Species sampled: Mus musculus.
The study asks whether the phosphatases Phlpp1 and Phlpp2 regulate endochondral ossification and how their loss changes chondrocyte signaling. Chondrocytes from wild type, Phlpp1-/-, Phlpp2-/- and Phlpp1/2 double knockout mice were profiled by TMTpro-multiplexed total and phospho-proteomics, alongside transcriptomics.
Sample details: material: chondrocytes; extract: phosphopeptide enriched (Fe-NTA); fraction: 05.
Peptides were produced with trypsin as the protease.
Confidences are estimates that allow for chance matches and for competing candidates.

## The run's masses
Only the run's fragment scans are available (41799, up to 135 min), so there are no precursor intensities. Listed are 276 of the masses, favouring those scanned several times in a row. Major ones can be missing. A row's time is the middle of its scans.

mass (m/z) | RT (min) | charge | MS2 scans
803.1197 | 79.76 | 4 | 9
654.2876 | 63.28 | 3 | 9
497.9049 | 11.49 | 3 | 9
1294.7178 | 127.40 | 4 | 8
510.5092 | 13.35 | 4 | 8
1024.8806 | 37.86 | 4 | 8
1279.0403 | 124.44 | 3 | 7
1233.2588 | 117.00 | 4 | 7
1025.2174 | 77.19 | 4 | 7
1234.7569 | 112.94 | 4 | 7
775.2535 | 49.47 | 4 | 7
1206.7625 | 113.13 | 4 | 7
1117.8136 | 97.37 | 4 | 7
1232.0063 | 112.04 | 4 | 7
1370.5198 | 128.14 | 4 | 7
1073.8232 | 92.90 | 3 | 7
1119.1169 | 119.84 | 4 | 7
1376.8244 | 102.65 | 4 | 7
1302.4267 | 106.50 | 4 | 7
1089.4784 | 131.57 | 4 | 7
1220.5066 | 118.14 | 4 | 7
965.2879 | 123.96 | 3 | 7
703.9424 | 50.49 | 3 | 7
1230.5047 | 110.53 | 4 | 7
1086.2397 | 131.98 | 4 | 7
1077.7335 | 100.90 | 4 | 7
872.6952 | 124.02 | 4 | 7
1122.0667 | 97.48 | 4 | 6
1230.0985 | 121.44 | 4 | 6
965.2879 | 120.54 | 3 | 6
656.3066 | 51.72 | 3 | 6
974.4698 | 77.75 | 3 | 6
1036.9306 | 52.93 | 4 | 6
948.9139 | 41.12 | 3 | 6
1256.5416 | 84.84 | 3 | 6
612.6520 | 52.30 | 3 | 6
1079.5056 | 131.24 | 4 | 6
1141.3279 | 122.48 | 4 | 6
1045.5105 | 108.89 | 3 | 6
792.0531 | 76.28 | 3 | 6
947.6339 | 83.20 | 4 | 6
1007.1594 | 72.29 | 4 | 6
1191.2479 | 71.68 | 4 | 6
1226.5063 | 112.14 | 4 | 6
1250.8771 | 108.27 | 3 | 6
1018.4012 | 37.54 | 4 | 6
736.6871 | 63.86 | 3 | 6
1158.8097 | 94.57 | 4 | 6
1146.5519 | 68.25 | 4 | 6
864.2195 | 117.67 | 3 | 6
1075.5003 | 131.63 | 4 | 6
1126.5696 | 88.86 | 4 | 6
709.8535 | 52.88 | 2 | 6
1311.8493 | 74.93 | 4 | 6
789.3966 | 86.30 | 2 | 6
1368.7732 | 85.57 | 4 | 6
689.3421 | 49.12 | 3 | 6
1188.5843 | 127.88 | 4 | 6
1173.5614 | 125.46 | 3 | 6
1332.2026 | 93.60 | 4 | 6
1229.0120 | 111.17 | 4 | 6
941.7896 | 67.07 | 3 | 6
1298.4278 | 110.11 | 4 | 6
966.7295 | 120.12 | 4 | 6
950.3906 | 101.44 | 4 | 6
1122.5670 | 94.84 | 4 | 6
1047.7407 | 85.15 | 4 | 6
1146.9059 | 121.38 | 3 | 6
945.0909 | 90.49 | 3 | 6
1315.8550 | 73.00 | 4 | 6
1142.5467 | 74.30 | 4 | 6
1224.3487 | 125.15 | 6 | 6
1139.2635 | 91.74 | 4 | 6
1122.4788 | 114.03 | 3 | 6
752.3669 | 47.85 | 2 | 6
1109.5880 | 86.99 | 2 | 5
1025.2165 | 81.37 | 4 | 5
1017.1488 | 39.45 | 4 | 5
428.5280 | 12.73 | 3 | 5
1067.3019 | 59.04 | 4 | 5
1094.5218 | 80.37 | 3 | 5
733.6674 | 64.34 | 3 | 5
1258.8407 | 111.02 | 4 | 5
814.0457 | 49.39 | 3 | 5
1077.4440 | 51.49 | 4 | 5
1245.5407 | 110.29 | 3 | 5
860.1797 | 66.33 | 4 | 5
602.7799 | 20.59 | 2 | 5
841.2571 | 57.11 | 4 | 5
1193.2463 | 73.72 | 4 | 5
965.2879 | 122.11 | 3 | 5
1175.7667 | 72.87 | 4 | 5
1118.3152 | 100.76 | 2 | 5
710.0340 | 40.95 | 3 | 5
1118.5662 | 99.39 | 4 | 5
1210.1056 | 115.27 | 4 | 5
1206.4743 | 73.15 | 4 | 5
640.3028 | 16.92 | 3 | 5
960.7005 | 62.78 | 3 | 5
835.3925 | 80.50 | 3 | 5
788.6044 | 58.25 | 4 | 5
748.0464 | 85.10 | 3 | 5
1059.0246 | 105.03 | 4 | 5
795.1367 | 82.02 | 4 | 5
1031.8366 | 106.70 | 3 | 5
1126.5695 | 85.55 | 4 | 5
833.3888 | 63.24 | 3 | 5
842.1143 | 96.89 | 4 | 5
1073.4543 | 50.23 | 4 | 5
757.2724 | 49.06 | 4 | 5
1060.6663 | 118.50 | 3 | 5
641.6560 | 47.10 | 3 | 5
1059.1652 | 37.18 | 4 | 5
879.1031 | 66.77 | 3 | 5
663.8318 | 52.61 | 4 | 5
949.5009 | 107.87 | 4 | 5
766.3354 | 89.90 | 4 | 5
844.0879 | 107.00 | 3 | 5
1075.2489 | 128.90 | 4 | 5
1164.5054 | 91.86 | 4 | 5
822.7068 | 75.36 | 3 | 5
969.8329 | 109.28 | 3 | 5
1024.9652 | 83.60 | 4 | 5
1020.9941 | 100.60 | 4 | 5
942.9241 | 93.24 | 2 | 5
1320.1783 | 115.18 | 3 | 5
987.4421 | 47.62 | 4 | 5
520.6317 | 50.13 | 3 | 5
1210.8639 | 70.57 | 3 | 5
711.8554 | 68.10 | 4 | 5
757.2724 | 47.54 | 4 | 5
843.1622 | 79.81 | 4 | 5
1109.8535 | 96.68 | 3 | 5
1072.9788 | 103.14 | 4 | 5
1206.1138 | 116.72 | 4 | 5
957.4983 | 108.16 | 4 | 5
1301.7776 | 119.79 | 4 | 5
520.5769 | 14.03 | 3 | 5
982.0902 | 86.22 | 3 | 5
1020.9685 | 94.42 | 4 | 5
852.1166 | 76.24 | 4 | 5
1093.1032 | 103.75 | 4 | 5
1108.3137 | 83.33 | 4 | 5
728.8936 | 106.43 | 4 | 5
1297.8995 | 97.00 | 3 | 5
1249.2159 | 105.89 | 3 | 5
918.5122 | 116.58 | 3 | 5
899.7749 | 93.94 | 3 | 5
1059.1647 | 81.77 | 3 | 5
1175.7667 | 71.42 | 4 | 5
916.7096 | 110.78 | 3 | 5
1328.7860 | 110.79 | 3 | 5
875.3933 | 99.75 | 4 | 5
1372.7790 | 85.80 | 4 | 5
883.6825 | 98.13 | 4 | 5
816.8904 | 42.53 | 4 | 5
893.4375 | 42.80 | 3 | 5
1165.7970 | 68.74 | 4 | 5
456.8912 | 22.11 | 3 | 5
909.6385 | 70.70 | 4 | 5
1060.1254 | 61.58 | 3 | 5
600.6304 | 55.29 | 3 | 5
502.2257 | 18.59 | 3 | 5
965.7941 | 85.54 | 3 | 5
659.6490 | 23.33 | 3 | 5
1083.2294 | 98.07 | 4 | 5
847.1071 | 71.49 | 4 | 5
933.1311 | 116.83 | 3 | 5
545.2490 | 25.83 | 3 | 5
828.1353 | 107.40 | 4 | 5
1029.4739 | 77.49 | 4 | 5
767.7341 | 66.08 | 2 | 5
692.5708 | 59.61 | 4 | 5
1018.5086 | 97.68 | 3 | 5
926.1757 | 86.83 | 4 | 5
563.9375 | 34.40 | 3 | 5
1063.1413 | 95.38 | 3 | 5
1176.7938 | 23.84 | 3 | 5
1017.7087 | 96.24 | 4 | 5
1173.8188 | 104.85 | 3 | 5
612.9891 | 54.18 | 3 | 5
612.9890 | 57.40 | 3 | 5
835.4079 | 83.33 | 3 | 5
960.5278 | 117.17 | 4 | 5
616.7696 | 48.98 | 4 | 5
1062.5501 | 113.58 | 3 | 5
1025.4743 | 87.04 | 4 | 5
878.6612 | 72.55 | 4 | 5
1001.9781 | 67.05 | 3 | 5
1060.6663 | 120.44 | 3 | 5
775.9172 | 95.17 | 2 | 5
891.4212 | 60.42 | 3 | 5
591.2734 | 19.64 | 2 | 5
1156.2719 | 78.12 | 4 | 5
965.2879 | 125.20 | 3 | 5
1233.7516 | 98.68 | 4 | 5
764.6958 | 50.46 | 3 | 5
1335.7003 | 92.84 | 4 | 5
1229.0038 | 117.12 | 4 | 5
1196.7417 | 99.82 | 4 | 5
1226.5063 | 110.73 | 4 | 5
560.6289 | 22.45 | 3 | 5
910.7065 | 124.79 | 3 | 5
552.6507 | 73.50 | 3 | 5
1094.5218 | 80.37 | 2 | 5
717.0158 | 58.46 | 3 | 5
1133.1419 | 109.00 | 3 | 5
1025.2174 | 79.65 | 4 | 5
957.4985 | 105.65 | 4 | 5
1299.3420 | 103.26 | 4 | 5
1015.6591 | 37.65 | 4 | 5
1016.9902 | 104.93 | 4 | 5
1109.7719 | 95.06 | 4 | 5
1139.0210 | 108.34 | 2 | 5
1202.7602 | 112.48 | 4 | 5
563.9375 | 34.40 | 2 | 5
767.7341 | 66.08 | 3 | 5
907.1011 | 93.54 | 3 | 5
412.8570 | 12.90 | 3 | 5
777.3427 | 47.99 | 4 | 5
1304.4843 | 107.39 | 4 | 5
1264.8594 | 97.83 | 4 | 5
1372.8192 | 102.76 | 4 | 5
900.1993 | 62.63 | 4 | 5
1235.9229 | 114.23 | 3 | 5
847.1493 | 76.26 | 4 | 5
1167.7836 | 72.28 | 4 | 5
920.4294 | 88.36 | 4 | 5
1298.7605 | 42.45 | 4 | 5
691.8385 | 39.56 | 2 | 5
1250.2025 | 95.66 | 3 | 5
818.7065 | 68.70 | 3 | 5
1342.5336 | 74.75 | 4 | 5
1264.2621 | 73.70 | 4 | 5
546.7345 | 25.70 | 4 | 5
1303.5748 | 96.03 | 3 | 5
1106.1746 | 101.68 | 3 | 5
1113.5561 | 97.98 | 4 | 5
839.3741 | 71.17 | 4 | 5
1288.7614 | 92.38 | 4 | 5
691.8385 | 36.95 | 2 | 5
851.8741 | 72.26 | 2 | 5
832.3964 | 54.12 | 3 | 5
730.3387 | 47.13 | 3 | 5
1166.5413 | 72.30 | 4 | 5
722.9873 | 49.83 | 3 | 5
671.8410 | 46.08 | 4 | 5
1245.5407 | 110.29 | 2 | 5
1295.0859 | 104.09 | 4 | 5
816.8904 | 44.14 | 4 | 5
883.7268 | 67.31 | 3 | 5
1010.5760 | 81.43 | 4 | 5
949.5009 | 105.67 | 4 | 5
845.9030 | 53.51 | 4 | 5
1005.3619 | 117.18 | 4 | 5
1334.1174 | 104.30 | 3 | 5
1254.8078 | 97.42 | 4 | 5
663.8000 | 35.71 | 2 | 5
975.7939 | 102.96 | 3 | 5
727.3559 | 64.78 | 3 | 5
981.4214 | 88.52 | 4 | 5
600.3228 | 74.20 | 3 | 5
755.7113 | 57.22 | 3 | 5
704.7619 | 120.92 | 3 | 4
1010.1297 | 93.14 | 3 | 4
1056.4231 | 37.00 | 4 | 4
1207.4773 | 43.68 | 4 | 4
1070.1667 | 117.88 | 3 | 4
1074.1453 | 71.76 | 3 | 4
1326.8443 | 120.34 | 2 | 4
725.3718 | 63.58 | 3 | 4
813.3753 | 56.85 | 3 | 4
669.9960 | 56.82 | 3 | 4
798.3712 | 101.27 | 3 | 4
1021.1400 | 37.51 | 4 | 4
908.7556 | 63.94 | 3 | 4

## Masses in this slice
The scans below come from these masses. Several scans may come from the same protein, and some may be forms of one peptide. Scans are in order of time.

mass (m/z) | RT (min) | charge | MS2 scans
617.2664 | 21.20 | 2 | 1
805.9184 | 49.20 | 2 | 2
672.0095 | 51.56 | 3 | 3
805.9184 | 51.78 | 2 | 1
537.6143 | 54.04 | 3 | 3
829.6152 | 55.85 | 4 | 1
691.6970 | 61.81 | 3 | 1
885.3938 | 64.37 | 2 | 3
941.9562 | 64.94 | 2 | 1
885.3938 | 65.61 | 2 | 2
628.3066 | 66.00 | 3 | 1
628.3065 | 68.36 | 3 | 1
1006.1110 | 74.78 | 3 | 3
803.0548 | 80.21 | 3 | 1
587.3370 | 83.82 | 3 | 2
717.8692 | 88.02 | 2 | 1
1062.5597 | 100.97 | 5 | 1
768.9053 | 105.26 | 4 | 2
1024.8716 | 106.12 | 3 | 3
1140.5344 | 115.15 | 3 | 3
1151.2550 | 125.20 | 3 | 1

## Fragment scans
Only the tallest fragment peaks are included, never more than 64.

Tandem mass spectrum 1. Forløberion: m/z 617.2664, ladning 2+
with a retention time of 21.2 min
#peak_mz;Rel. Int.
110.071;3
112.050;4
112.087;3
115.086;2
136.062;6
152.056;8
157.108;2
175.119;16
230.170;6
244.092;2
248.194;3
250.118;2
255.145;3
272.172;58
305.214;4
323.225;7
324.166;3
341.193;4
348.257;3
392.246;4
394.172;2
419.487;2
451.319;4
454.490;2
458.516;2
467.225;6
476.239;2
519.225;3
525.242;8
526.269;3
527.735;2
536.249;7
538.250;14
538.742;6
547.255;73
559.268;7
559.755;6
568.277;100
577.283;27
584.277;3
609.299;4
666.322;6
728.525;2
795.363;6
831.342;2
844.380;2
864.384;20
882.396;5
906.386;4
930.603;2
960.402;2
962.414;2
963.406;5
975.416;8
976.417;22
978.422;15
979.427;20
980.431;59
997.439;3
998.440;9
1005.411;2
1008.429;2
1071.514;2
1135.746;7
Call: (tmtpro)-SC(cam)GGES(ph)PR, secure
From: CRK SH3-binding GNRP (Rapgef1, Q3UHC1)
What each peak is:
mz,ion
112.09,imm R-NH3
157.11,y1-H2O
175.12,y1
244.09,int(GGE)
255.15,y2-NH3
272.17,y2
305.21,intact tag
341.19,y3-H3PO4
392.25,b1
568.28,parent-H3PO4(2+)
584.28,y6-H3PO4
609.30,b3
666.32,b4
795.36,b5
864.38,b6-H3PO4

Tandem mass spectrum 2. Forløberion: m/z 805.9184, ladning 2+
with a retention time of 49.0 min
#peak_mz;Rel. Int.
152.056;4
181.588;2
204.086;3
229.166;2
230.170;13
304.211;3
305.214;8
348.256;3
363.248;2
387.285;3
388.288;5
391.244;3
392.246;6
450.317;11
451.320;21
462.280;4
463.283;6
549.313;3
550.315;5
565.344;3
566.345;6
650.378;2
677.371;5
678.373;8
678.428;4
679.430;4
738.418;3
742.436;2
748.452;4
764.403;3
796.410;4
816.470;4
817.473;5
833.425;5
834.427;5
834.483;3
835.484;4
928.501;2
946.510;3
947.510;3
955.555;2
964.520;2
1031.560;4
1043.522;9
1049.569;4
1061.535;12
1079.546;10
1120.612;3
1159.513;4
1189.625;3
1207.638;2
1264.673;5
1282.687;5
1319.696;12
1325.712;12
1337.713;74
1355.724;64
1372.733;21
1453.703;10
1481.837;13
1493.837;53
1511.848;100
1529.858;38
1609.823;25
Call: (tmtpro)-SASQSS(ph)LDK(tmtpro), favoured or (tmtpro)-SASQS(ph)SLDK(tmtpro), outside chance
Same sequence; the site is what is uncertain.
From: C-Jun-amino-terminal kinase-interacting protein 4 (Spag9, Q58A65)
What each peak is (top candidate):
mz,ion
305.21,intact tag
392.25,b1
451.32,y1
463.28,b2
550.32,b3
566.35,y2
650.38,a4
678.37,b4
679.43,y3
748.45,y4-H3PO4
834.43,b6-H3PO4
835.48,y5-H3PO4
947.51,b7-H3PO4

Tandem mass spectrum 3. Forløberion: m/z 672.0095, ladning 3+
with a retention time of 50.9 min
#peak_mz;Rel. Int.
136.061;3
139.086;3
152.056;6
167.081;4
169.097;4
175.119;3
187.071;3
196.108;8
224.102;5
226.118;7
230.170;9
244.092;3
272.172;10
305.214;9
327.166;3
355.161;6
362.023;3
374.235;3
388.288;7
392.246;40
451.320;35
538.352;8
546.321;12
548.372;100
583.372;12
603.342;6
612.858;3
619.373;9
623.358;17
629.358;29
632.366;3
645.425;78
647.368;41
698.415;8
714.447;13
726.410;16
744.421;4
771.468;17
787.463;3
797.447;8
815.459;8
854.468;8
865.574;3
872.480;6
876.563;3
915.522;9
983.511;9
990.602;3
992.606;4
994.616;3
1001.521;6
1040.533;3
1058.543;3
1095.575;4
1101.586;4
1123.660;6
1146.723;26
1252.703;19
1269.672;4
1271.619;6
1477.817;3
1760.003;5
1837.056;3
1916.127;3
Call: (tmtpro)-SPGTPAGEGSGS(ph)PPK(tmtpro), secure
From: Alpha-adducin (Add1, Q9QYC0)
What each peak is:
mz,ion
169.10,int(PA)
187.07,int(GE)
226.12,int(PAG)
244.09,int(GEG)
305.21,intact tag
327.17,int(GTPA)
355.16,int(PAGE)
392.25,b1
451.32,y1
546.32,b3
548.37,y2
619.37,a4
629.36,b4-H2O
645.43,y3
647.37,b4
714.45,y4-H3PO4
726.41,b5-H2O
744.42,b5
771.47,y5-H3PO4
787.46,a6
797.45,b6-H2O
815.46,b6
854.47,b7-H2O
872.48,b7
915.52,y7-H3PO4
983.51,b8-H2O
1001.52,b8
1040.53,b9-H2O
1058.54,b9
1101.59,y9-H3PO4
1269.67,y11-H3PO4
1271.62,b12-H3PO4

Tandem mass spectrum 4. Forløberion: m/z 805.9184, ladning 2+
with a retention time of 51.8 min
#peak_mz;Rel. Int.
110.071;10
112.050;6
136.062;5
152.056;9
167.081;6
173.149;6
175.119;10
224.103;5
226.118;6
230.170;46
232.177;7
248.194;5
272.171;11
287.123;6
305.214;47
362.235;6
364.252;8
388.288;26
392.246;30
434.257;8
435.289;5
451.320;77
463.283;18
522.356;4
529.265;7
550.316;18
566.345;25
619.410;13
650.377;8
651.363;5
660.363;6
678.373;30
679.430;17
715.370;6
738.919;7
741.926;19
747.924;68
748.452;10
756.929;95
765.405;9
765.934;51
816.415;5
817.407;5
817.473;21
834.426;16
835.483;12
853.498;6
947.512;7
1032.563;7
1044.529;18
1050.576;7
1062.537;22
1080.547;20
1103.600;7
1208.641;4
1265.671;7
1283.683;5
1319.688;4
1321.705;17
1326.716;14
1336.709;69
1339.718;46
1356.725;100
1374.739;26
Call: (tmtpro)-SASQSS(ph)LDK(tmtpro), secure
From: C-Jun-amino-terminal kinase-interacting protein 4 (Spag9, Q58A65)
What each peak is:
mz,ion
305.21,intact tag
364.25,a1
392.25,b1
435.29,a2
451.32,y1
463.28,b2
550.32,b3
566.35,y2
650.38,a4
660.36,b4-H2O
678.37,b4
679.43,y3
748.45,y4-H3PO4
756.93,parent-H3PO4(2+)
765.41,b5
834.43,b6-H3PO4
835.48,y5-H3PO4
947.51,b7-H3PO4
1050.58,y7-H3PO4
1062.54,b8-H3PO4

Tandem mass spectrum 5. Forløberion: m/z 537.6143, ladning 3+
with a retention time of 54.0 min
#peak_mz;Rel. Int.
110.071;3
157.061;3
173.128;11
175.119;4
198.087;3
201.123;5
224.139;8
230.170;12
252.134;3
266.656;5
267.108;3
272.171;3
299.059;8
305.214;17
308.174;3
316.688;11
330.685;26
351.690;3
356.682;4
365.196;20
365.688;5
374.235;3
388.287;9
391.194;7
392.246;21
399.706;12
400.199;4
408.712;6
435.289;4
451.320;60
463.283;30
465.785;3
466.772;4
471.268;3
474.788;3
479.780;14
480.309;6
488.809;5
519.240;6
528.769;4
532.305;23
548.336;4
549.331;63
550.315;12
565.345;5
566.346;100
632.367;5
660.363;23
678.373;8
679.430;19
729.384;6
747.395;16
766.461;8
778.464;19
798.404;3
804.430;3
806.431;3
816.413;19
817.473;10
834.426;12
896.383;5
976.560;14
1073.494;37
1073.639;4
Same neutral mass as scan 4, in a different charge state, but 2 min later. A modification may sit on another residue here, which would move the fragments between the two sites. Shared peaks include that scan's b1, b2, b3, b4, y1, y2 and y3.
Call: (tmtpro)-SASQS(ph)SLDK(tmtpro), probable or (tmtpro)-SAS(ph)QSSLDK(tmtpro), outside chance
Same sequence; the site is what is uncertain.
From: C-Jun-amino-terminal kinase-interacting protein 4 (Spag9, Q58A65)
What each peak is (top candidate):
mz,ion
173.13,int(SL-CO)
201.12,int(SL)
305.21,intact tag
392.25,b1
435.29,a2
451.32,y1
463.28,b2
532.31,b3-H2O
548.34,y2-H2O
550.32,b3
566.35,y2
660.36,b4-H2O
678.37,b4
679.43,y3
747.40,b5-H3PO4
766.46,y4
834.43,b6-H3PO4

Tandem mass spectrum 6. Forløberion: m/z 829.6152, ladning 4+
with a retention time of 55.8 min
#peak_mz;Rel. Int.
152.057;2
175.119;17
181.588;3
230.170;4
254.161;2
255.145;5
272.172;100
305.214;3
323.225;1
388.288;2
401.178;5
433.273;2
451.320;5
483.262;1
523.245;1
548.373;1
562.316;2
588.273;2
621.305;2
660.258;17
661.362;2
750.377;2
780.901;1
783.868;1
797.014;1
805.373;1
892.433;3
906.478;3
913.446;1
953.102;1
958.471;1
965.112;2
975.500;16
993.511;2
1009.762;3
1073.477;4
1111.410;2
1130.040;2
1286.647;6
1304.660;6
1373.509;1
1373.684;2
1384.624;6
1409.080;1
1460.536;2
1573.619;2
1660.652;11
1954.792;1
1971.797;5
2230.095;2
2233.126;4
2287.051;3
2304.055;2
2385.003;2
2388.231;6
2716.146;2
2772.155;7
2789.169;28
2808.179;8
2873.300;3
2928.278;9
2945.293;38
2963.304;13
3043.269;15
Call: (tmtpro)-QEMGRS(ph)PVDSLSSSSSSYDGSDREDPR, uncertain or (tmtpro)-QEMGRSPVDS(ph)LSSSSSSYDGSDREDPR, outside chance
Same sequence; the site is what is uncertain.
From: Isoform 3 of Myocyte-specific enhancer factor 2A (Mef2a, Q60929-3) (or a close relative), if the peptide is right
What each peak is (top candidate):
mz,ion
175.12,y1
254.16,y2-H2O
255.15,y2-NH3
272.17,y2
305.21,intact tag
401.18,int(DRE)
433.27,b1
562.32,b2
750.38,b4
783.87,b11-H2O(2+)
906.48,b5
975.50,b6-H3PO4
1073.48,b6
1286.65,b9-H3PO4
1373.68,b10-H3PO4
1384.62,b9
2287.05,b19-H3PO4
2385.00,b19

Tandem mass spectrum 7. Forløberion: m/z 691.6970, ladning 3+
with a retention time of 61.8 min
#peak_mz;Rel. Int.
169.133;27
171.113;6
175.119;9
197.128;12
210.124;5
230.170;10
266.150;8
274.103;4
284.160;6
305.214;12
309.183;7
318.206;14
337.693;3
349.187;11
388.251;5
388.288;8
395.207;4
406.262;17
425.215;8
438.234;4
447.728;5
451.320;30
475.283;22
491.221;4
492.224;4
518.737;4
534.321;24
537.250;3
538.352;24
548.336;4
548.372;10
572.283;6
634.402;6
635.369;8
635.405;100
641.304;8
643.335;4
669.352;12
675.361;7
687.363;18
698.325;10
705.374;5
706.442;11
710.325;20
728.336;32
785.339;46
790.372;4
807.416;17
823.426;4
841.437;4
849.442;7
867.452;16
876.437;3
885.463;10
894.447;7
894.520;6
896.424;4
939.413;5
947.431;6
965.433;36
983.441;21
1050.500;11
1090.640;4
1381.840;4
Call: (tmtpro)-TS(ph)PDPTPVSTAPSK(tmtpro), secure
From: Nuclear factor of activated T-cells c2 isoform IA-IIL-deltaXa (Nfatc2, B5B2Q2)
What each peak is:
mz,ion
169.13,int(PV-CO)
197.13,int(PV)
266.15,int(PVS-H2O)
284.16,int(PVS)
305.21,intact tag
318.21,y3(2+)
406.26,b1
451.32,y1
475.28,b2-H3PO4
538.35,y2
635.41,y3
687.36,b4-H3PO4
706.44,y4
785.34,b4
885.46,b6-H3PO4
894.52,y6
965.43,b6-H2O
983.44,b6
1090.64,y8

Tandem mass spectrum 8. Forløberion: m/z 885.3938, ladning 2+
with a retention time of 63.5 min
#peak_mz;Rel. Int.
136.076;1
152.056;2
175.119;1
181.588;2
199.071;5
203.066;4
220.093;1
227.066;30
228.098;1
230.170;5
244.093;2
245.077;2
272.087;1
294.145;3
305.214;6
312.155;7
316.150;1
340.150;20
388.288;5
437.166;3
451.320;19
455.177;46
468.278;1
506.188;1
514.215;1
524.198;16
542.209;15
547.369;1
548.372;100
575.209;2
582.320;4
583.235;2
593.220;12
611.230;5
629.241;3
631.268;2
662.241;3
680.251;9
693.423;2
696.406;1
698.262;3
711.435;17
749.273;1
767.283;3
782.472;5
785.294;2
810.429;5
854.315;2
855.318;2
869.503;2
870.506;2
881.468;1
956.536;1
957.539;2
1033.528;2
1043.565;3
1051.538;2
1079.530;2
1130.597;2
Call: (ac)-S(ph)DLDSSSSSAYPK(tmtpro), probable
From: ATP-dependent 6-phosphofructokinase, platelet type (Pfkp, Q9WUA3)
What each peak is:
mz,ion
136.08,imm Y
203.07,int(DS)
227.07,b2-H3PO4
305.21,intact tag
316.15,int(LDS)
340.15,b3-H3PO4
451.32,y1
455.18,b4-H3PO4
542.21,b5-H3PO4
548.37,y2
629.24,b6-H3PO4
693.42,y3-H2O
711.44,y3
782.47,y4
869.50,y5
956.54,y6
1043.57,y7
1130.60,y8

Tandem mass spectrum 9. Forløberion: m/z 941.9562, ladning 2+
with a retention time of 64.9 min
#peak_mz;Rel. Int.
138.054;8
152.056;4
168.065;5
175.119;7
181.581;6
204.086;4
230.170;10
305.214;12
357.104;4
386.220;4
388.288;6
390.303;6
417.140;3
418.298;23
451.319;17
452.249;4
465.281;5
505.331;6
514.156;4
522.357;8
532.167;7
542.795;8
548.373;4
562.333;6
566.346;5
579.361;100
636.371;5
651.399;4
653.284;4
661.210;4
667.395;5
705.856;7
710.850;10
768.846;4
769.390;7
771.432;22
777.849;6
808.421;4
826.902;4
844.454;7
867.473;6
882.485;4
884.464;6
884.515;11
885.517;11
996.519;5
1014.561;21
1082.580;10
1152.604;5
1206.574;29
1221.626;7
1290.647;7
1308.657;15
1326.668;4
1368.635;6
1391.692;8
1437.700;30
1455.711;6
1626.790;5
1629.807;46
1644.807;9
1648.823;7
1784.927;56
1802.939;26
Call: (tmtpro)-IC(cam)TEQSNS(ph)PPPIR, favoured or (tmtpro)-IC(cam)TEQS(ph)NSPPPIR, outside chance or (tmtpro)-IC(cam)T(ph)EQSNSPPPIR, outside chance
Same sequence; the site is what is uncertain.
From: Tyrosine-protein phosphatase non-receptor type 14 (Ptpn14, Q62130)
What each peak is (top candidate):
mz,ion
175.12,y1
305.21,intact tag
390.30,a1
418.30,b1
465.28,y4-NH3
562.33,y5-NH3
579.36,y5
808.42,b4
1206.57,b8-H3PO4

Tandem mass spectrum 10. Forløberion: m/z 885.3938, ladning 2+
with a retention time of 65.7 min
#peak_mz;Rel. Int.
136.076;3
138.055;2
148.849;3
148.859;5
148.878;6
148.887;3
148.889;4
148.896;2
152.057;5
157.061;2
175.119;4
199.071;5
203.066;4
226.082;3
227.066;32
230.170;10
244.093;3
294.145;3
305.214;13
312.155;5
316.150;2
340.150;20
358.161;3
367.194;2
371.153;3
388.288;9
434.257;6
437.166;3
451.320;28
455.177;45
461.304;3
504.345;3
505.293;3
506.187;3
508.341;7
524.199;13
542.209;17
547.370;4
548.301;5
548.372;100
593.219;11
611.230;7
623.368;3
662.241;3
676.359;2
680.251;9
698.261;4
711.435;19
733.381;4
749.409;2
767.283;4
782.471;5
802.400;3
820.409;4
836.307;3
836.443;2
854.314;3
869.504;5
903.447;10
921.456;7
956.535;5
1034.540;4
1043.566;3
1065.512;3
The same precursor as scan 8, but 2 min later. Shared peaks include that scan's y1, y2, y3, y4, y5, y6 and y7.
Call: (ac)-S(ph)DLDSSSSSAYPK(tmtpro), probable
From: ATP-dependent 6-phosphofructokinase, platelet type (Pfkp, Q9WUA3)
What each peak is:
mz,ion
136.08,imm Y
203.07,int(DS)
227.07,b2-H3PO4
305.21,intact tag
316.15,int(LDS)
340.15,b3-H3PO4
451.32,y1
455.18,b4-H3PO4
542.21,b5-H3PO4
548.37,y2
711.44,y3
782.47,y4
869.50,y5
956.54,y6
1043.57,y7

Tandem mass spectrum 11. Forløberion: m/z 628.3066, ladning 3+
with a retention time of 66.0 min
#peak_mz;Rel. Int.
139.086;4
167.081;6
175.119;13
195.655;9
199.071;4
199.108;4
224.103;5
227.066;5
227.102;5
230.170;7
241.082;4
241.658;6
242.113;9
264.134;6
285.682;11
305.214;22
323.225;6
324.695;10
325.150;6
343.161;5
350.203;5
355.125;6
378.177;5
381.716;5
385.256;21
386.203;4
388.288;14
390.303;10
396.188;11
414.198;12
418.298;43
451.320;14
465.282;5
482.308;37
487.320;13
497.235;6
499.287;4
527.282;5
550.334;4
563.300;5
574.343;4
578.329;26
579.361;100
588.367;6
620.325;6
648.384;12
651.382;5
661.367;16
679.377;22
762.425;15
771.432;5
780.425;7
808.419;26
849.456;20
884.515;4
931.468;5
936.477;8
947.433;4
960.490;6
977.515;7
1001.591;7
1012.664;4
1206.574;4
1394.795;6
Call: (tmtpro)-IC(cam)TEQSNS(ph)PPPIR, secure
From: Tyrosine-protein phosphatase non-receptor type 14 (Ptpn14, Q62130)
What each peak is:
mz,ion
175.12,y1
241.66,y4(2+)
305.21,intact tag
324.70,y6-H3PO4(2+)
381.72,y7-H3PO4(2+)
385.26,y3
390.30,a1
418.30,b1
465.28,y4-NH3
482.31,y4
550.33,a2
578.33,b2
579.36,y5
648.38,y6-H3PO4
651.38,a3
661.37,b3-H2O
679.38,b3
762.43,y7-H3PO4
780.43,a4
808.42,b4
849.46,y8-H3PO4
936.48,b5
947.43,y8
977.52,y9-H3PO4
1206.57,b8-H3PO4

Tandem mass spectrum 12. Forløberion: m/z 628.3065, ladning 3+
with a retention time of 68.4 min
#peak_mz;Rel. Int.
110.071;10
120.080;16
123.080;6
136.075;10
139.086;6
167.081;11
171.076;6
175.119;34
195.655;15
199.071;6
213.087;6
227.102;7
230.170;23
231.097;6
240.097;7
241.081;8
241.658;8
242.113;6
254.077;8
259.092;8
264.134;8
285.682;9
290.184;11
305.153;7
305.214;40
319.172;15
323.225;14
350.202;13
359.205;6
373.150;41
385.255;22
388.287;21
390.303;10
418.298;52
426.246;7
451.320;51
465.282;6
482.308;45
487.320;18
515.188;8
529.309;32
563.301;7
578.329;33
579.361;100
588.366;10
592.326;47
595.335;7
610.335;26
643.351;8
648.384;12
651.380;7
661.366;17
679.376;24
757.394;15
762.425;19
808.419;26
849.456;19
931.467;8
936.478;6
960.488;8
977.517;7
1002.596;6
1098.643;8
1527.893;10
Same precursor as scan 11, but 2 min later. Recurring here: that scan's b3, b4, b5, y1, y3, y4, y4(2+) and y5.
Call: (tmtpro)-IC(cam)TEQSNS(ph)PPPIR, secure
From: Tyrosine-protein phosphatase non-receptor type 14 (Ptpn14, Q62130)
What each peak is:
mz,ion
175.12,y1
213.09,int(TE-H2O)
231.10,int(TE)
241.66,y4(2+)
290.18,y5(2+)
305.21,intact tag
385.26,y3
390.30,a1
418.30,b1
465.28,y4-NH3
482.31,y4
578.33,b2
579.36,y5
648.38,y6-H3PO4
651.38,a3
661.37,b3-H2O
679.38,b3
762.43,y7-H3PO4
808.42,b4
849.46,y8-H3PO4
936.48,b5
977.52,y9-H3PO4

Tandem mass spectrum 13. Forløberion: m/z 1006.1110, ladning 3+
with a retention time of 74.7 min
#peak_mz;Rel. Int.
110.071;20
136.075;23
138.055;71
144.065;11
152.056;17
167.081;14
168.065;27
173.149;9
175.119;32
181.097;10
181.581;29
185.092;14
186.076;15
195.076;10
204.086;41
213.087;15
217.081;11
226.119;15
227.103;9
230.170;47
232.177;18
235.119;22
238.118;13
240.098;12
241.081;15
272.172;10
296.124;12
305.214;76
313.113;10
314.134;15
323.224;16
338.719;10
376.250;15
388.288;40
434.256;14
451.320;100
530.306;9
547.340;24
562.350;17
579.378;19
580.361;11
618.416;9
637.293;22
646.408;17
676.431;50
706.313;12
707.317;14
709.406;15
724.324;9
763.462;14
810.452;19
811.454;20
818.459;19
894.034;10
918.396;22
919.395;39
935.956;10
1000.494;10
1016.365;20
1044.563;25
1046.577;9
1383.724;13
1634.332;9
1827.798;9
Call: (tmtpro)-GC(cam)DS(ph)PDPDTSYVLT(ph)PHTEEK(tmtpro), uncertain or (tmtpro)-GC(cam)DS(ph)PDPDTSY(ph)VLTPHTEEK(tmtpro), outside chance or (tmtpro)-GC(cam)DS(ph)PDPDTS(ph)YVLTPHTEEK(tmtpro), outside chance or (tmtpro)-GC(cam)DS(ph)PDPDT(ph)SYVLTPHTEEK(tmtpro), outside chance
Same sequence; the site is what is uncertain.
From: Isoform 3 of Myocyte-specific enhancer factor 2A (Mef2a, Q60929-3)
What each peak is (top candidate):
mz,ion
110.07,imm H
136.08,imm Y
296.12,int(PDT-H2O)
305.21,intact tag
314.13,int(PDT)
451.32,y1
562.35,y2-H2O
580.36,y2
637.29,b3
706.31,b4-H3PO4
709.41,y3
810.45,y4
811.45,y4 13C
918.40,b6-H3PO4
1016.37,b6
1044.56,y6

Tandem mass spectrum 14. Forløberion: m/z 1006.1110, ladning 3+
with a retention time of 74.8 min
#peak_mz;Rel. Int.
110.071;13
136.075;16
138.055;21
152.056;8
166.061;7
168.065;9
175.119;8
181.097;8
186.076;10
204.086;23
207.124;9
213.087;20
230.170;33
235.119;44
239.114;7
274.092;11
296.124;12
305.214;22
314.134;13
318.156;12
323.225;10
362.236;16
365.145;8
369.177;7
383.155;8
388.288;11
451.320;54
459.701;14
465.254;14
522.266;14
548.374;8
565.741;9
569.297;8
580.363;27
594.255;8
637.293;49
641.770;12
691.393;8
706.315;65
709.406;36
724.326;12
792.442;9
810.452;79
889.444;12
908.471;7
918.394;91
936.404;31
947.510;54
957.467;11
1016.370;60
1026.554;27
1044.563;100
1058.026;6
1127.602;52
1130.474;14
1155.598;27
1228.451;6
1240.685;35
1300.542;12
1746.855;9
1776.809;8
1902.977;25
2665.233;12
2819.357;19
Call: (tmtpro)-GC(cam)DS(ph)PDPDTSYVLT(ph)PHTEEK(tmtpro), secure
From: Isoform 3 of Myocyte-specific enhancer factor 2A (Mef2a, Q60929-3)
What each peak is:
mz,ion
110.07,imm H
136.08,imm Y
207.12,int(PH-CO)
213.09,int(PD)
235.12,int(PH)
239.11,int(HT)
296.12,int(PDT-H2O)
305.21,intact tag
314.13,int(PDT)
362.24,b1
451.32,y1
465.25,y5-H2O(2+)
522.27,b2
580.36,y2
594.26,int(PHTEE)
637.29,b3
691.39,y3-H2O
706.32,b4-H3PO4
709.41,y3
792.44,y4-H2O
810.45,y4
918.39,b6-H3PO4
947.51,y5
1016.37,b6
1026.55,y6-H2O
1044.56,y6
1058.03,y16-H3PO4(2+)
1127.60,y7-H3PO4
1130.47,b8-H3PO4
1228.45,b8
1240.69,y8-H3PO4
1902.98,y14-H3PO4

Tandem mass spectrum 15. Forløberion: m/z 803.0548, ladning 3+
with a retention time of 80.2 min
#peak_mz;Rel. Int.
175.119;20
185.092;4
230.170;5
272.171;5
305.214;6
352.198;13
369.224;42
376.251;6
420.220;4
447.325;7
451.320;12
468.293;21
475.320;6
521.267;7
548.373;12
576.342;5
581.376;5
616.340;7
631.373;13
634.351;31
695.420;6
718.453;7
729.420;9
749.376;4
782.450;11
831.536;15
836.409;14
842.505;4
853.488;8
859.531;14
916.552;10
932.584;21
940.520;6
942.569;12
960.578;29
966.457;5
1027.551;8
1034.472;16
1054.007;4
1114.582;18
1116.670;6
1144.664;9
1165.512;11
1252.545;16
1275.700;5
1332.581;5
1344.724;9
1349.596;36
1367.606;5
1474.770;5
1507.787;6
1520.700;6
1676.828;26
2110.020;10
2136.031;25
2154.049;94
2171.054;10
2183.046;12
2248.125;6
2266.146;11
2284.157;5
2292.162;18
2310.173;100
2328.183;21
Call: (tmtpro)-RDGLLTPSMS(ph)ESDLTTSGR, probable
From: Tyrosine-protein phosphatase non-receptor type 21 (Ptpn21, Q62136)
What each peak is:
mz,ion
175.12,y1
305.21,intact tag
420.22,y4
521.27,y5
576.34,b2
616.34,b3-NH3
634.35,y6
729.42,b4-NH3
749.38,y7
831.54,a5
836.41,y8
842.51,b5-NH3
859.53,b5
932.58,a6
942.57,b6-H2O
960.58,b6
1034.47,y10-H3PO4
1116.67,a8
1144.66,b8
1165.51,y11-H3PO4
1252.55,y12-H3PO4
1275.70,b9
1344.72,b10-H3PO4
1349.60,y13-H3PO4
1676.83,y16-H3PO4

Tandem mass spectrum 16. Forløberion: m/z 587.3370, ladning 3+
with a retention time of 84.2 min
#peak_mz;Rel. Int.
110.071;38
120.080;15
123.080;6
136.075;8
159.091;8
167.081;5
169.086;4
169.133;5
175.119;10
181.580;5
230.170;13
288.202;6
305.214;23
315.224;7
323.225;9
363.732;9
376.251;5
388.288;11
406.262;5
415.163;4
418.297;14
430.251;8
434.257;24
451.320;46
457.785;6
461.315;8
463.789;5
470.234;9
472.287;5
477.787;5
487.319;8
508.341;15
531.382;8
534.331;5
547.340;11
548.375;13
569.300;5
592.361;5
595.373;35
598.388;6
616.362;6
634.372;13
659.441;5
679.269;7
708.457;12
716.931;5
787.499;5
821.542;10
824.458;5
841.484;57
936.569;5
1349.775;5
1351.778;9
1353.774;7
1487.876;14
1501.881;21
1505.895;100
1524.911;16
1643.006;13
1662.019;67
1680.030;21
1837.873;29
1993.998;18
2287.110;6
Call: (tmtpro)-RPVS(ph)DLLSGK(tmtpro), secure
From: Tyrosine-protein phosphatase non-receptor type 21 (Ptpn21, Q62136)
What each peak is:
mz,ion
305.21,intact tag
363.73,b4-H3PO4(2+)
451.32,y1
461.32,b1
470.23,b5(2+)
477.79,b6-H3PO4(2+)
508.34,y2
534.33,b7-H3PO4(2+)
595.37,y3
708.46,y4
821.54,y5
841.48,b5-H3PO4
936.57,y6

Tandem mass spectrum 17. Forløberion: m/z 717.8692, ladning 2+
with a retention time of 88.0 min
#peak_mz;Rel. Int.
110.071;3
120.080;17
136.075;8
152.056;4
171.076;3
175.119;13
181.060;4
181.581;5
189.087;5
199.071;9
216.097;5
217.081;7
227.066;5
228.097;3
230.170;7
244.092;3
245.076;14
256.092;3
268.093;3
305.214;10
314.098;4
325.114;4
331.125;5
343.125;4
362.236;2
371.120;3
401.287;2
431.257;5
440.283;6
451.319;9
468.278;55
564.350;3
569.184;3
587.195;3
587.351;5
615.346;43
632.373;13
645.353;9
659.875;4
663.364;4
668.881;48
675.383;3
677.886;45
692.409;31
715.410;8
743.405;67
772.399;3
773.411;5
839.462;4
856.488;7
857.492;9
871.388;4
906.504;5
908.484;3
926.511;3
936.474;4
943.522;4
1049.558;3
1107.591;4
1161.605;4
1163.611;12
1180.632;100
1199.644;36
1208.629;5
Call: (tmtpro)-GS(ph)VDQYLLR, secure
From: E3 ubiquitin-protein ligase RNF169 (Rnf169, E9Q7F2)
What each peak is:
mz,ion
136.08,imm Y
175.12,y1
305.21,intact tag
362.24,b1
401.29,y3
431.26,b2-H3PO4
564.35,y4
645.35,b4-H3PO4
668.88,parent-H3PO4(2+)
675.38,y5-NH3
692.41,y5
773.41,b5-H3PO4
871.39,b5
906.50,y7
936.47,b6-H3PO4
1049.56,b7-H3PO4

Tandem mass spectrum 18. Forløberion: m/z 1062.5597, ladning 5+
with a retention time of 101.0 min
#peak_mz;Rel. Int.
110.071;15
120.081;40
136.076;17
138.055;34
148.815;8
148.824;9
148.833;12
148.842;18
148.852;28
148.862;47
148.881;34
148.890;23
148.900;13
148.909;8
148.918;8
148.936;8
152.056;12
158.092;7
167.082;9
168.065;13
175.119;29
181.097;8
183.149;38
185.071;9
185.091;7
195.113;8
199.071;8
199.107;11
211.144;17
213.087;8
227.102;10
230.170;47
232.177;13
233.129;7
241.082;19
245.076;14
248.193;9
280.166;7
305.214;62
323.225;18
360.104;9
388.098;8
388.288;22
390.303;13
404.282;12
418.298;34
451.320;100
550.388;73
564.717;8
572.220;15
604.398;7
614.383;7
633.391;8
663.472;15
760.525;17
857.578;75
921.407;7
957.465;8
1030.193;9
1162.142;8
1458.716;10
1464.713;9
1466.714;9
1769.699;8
Call: unassigned

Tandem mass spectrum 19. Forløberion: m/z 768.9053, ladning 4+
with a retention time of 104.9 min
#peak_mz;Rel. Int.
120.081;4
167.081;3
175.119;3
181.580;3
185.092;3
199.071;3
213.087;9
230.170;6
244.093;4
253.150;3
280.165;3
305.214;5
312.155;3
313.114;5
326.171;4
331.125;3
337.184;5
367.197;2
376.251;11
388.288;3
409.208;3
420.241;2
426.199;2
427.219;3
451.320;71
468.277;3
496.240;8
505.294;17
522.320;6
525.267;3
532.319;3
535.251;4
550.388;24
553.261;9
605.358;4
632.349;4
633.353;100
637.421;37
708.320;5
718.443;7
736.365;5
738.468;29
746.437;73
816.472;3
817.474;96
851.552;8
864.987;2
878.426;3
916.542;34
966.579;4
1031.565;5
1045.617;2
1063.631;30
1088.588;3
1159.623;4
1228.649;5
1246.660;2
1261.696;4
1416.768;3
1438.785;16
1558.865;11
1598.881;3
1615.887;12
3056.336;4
Call: (tmtpro)-AEQLAVN(deam)GAS(ph)LGPSISEPDLTSVK(tmtpro), probable
From: Tyrosine-protein phosphatase non-receptor type 14 (Ptpn14, Q62130)
What each peak is:
mz,ion
167.08,int(PS-H2O)
185.09,int(PS)
213.09,int(PD)
244.09,int(N(deam)GA)
305.21,intact tag
326.17,int(PDL)
376.25,b1
427.22,int(ISEP)
451.32,y1
505.29,b2
532.32,y7(2+)
550.39,y2
605.36,a3
633.35,b3
637.42,y3
718.44,a4
738.47,y4
746.44,b4
817.47,b5
851.55,y5
864.99,y14-H2O(2+)
916.54,b6
966.58,y6
1031.57,b7
1045.62,y7-H2O
1063.63,y7
1088.59,b8
1159.62,b9
1228.65,b10-H3PO4
1261.70,y9-H2O
1558.87,y12-H2O
1615.89,y13-H2O

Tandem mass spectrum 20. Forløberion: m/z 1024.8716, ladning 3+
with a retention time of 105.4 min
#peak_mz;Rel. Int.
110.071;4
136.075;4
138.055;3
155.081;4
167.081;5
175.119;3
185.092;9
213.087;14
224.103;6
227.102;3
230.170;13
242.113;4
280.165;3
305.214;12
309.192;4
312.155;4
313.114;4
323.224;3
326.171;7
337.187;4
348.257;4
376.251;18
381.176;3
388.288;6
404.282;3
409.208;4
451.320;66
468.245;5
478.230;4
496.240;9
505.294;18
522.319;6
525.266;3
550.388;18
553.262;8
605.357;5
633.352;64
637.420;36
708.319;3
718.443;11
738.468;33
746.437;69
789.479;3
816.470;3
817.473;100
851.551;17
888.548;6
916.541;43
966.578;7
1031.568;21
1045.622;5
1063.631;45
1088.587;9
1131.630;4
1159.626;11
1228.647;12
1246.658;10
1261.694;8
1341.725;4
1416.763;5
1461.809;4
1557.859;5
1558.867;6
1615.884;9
The same neutral mass as scan 19, in a different charge state. A modification may sit on another residue here, which would move the fragments between the two sites. The peaks in common include scan 19's b9, y1, y2, y3, y4, y5, y6 and y7.
Call: (tmtpro)-AEQLAVN(deam)GASLGPSIS(ph)EPDLTSVK(tmtpro), probable
From: Tyrosine-protein phosphatase non-receptor type 14 (Ptpn14, Q62130)
What each peak is:
mz,ion
155.08,int(GP)
167.08,int(PS-H2O)
185.09,int(PS)
213.09,int(PD)
224.10,int(GPS-H2O)
227.10,int(EP)
242.11,int(GPS)
305.21,intact tag
326.17,int(PDL)
348.26,a1
376.25,b1
451.32,y1
505.29,b2
550.39,y2
605.36,a3
633.35,b3
637.42,y3
718.44,a4
738.47,y4
746.44,b4
789.48,a5
817.47,b5
851.55,y5
888.55,a6
916.54,b6
966.58,y6
1031.57,b7
1045.62,y7-H2O
1063.63,y7
1088.59,b8
1131.63,a9
1159.63,b9
1228.65,b10-H2O
1246.66,b10
1261.69,y9-H3PO4
1341.73,b11-H2O
1416.76,b12
1461.81,y11-H3PO4
1558.87,y12-H3PO4
1615.88,y13-H3PO4

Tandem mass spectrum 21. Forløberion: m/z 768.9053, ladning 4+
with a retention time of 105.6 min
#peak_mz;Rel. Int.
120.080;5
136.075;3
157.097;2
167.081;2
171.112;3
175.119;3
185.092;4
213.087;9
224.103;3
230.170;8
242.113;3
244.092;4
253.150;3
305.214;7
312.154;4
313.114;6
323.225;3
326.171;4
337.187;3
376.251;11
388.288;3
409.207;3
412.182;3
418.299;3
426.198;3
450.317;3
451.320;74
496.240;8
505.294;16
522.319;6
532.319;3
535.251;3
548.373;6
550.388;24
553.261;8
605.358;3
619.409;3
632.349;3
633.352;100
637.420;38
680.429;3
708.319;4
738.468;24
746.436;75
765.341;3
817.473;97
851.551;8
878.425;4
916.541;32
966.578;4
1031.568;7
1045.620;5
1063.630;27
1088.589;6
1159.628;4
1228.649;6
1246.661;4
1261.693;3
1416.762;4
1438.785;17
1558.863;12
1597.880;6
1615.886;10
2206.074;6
Same precursor as scan 19. A modification may sit on another residue here, which would move the fragments between the two sites. The peaks in common include scan 19's y1, y2, y3, y4, y5, y6, y7 and y7(2+).
Call: (tmtpro)-AEQLAVN(deam)GASLGPS(ph)ISEPDLTSVK(tmtpro), probable
From: Tyrosine-protein phosphatase non-receptor type 14 (Ptpn14, Q62130)
What each peak is:
mz,ion
171.11,int(AV)
185.09,int(PD-CO)
213.09,int(PD)
244.09,int(N(deam)GA)
305.21,intact tag
326.17,int(PDL)
376.25,b1
451.32,y1
505.29,b2
532.32,y7(2+)
550.39,y2
605.36,a3
619.41,y3-H2O
633.35,b3
637.42,y3
738.47,y4
746.44,b4
817.47,b5
851.55,y5
916.54,b6
966.58,y6
1031.57,b7
1045.62,y7-H2O
1063.63,y7
1088.59,b8
1159.63,b9
1228.65,b10-H2O
1246.66,b10
1261.69,y9-H2O
1416.76,b12
1558.86,y12-H3PO4
1615.89,y13-H3PO4

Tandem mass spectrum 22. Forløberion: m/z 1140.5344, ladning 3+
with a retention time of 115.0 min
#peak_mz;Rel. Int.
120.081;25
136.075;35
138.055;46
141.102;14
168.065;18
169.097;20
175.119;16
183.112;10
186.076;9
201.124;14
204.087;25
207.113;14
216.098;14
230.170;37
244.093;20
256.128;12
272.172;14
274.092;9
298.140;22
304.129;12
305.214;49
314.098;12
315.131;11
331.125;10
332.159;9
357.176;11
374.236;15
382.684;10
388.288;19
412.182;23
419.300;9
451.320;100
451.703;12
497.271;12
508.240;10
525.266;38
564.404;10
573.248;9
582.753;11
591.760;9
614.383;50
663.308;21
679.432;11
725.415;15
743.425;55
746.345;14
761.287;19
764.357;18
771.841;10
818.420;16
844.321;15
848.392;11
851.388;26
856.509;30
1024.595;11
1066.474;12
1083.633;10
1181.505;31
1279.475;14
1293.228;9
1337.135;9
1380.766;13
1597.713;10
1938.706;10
Call: (tmtpro)-S(ph)C(cam)ETSSQDLSFSYYPAENLIEYK(tmtpro), secure
From: PHD finger protein 10 (Phf10, Q9D8M7)
What each peak is:
mz,ion
120.08,imm F
136.08,imm Y
141.10,int(PA-CO)
169.10,int(PA)
183.11,int(LS-H2O)
201.12,int(LS)
216.10,int(SQ)
244.09,int(QD)
298.14,int(PAE)
305.21,intact tag
315.13,int(AEN)
331.13,int(SQD)
332.16,int(YPA)
357.18,int(QDL)
412.18,int(PAEN)
451.32,y1
525.27,int(PAENL)
614.38,y2
663.31,b3-H3PO4
725.42,y3-H2O
743.43,y3
761.29,b3
764.36,b4-H3PO4
844.32,b4-H2O
851.39,b5-H3PO4
856.51,y4
1066.47,b7-H3PO4
1083.63,y6
1181.51,b8-H3PO4
1279.48,b8
1380.77,y9

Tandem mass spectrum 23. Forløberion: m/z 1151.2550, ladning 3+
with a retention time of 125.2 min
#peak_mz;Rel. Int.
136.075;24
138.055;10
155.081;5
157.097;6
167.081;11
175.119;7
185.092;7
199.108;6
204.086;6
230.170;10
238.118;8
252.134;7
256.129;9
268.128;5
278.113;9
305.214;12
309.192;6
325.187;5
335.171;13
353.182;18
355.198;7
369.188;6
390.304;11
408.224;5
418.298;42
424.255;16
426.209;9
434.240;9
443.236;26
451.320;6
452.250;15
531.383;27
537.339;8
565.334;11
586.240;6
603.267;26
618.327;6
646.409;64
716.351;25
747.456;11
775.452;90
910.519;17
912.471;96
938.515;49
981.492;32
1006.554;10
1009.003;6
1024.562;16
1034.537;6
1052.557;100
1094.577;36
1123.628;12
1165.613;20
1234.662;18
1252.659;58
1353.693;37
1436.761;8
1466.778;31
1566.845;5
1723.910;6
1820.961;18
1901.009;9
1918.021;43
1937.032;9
Call: (tmtpro)-LLDEYNVTPSPPGTVLTSALS(ph)PVLC(cam)GPNR, secure
From: Neurogenic locus notch homolog protein 2 (Notch2, O35516)
What each peak is:
mz,ion
136.08,imm Y
155.08,int(PG)
157.10,int(PS-CO)
167.08,int(PS-H2O)
175.12,y1
185.09,int(PS)
199.11,int(TP)
238.12,int(PGT-H2O)
252.13,int(PPG)
256.13,int(PGT)
278.11,int(YN)
305.21,intact tag
353.18,int(PPGT)
355.20,int(PGTV)
369.19,y3-NH3
390.30,a1
418.30,b1
426.21,y4-NH3
443.24,y4
452.25,int(PPGTV)
531.38,b2
565.33,int(PPGTVL)
586.24,y5-NH3
603.27,y5
646.41,b3
716.35,y6
747.46,a4
775.45,b4
910.52,a5
912.47,y8
938.52,b5
981.49,y9-H3PO4
1024.56,a6
1052.56,b6
1094.58,y10-H3PO4
1165.61,y11-H3PO4
1234.66,b8-H2O
1353.69,y13-H3PO4
1436.76,b10
1466.78,y14-H3PO4
1723.91,y17-H3PO4
1820.96,y18-H3PO4
1918.02,y19-H3PO4

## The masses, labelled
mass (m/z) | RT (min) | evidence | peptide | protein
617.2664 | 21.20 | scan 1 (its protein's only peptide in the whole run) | (tmtpro)-SC(cam)GGES(ph)PR | Rapgef1 (rests on one peptide)
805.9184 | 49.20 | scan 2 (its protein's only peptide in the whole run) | (tmtpro)-SASQSS(ph)LDK(tmtpro) (site uncertain) | Spag9 (rests on one peptide)
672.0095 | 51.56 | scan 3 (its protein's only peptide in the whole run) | (tmtpro)-SPGTPAGEGSGS(ph)PPK(tmtpro) | Add1 (rests on one peptide)
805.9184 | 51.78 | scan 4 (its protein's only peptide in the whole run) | (tmtpro)-SASQSS(ph)LDK(tmtpro) | Spag9 (rests on one peptide)
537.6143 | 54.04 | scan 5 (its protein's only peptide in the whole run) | (tmtpro)-SASQS(ph)SLDK(tmtpro) (site uncertain) | Spag9 (rests on one peptide)
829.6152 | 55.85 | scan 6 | (tmtpro)-QEMGRS(ph)PVDSLSSSSSSYDGSDREDPR (uncertain) | Mef2a (or a close relative), if the peptide is right
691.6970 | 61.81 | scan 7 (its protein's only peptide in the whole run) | (tmtpro)-TS(ph)PDPTPVSTAPSK(tmtpro) | Nfatc2 (rests on one peptide)
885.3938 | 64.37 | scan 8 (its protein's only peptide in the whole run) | (ac)-S(ph)DLDSSSSSAYPK(tmtpro) | Pfkp (rests on one peptide)
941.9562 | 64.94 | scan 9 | (tmtpro)-IC(cam)TEQSNS(ph)PPPIR (site uncertain) | Ptpn14
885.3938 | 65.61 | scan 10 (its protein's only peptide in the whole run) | (ac)-S(ph)DLDSSSSSAYPK(tmtpro) | Pfkp (rests on one peptide)
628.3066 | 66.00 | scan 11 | (tmtpro)-IC(cam)TEQSNS(ph)PPPIR | Ptpn14
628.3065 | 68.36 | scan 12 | (tmtpro)-IC(cam)TEQSNS(ph)PPPIR | Ptpn14
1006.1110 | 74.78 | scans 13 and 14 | (tmtpro)-GC(cam)DS(ph)PDPDTSYVLT(ph)PHTEEK(tmtpro) | Mef2a
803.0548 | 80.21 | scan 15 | (tmtpro)-RDGLLTPSMS(ph)ESDLTTSGR | Ptpn21
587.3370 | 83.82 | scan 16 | (tmtpro)-RPVS(ph)DLLSGK(tmtpro) | Ptpn21
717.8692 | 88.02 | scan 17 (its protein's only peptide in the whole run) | (tmtpro)-GS(ph)VDQYLLR | Rnf169 (rests on one peptide)
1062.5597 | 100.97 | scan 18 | not assigned | -
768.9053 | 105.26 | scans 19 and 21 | (tmtpro)-AEQLAVN(deam)GASLGPS(ph)ISEPDLTSVK(tmtpro) | Ptpn14
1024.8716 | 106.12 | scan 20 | (tmtpro)-AEQLAVN(deam)GASLGPSIS(ph)EPDLTSVK(tmtpro) | Ptpn14
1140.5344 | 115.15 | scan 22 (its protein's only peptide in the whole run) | (tmtpro)-S(ph)C(cam)ETSSQDLSFSYYPAENLIEYK(tmtpro) | Phf10 (rests on one peptide)
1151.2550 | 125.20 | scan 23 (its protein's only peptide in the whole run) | (tmtpro)-LLDEYNVTPSPPGTVLTSALS(ph)PVLC(cam)GPNR | Notch2 (rests on one peptide)

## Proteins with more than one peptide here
- Scans 9, 11, 12, 19, 20 and 21: 2 peptides of Tyrosine-protein phosphatase non-receptor type 14 (Ptpn14, Q62130). These scans cover residues 307-319 and 796-819 of its 1189 residues.
- Scans 15 and 16: 2 peptides of Tyrosine-protein phosphatase non-receptor type 21 (Ptpn21, Q62136). These scans cover residues 790-808 and 819-828 of its 1176 residues.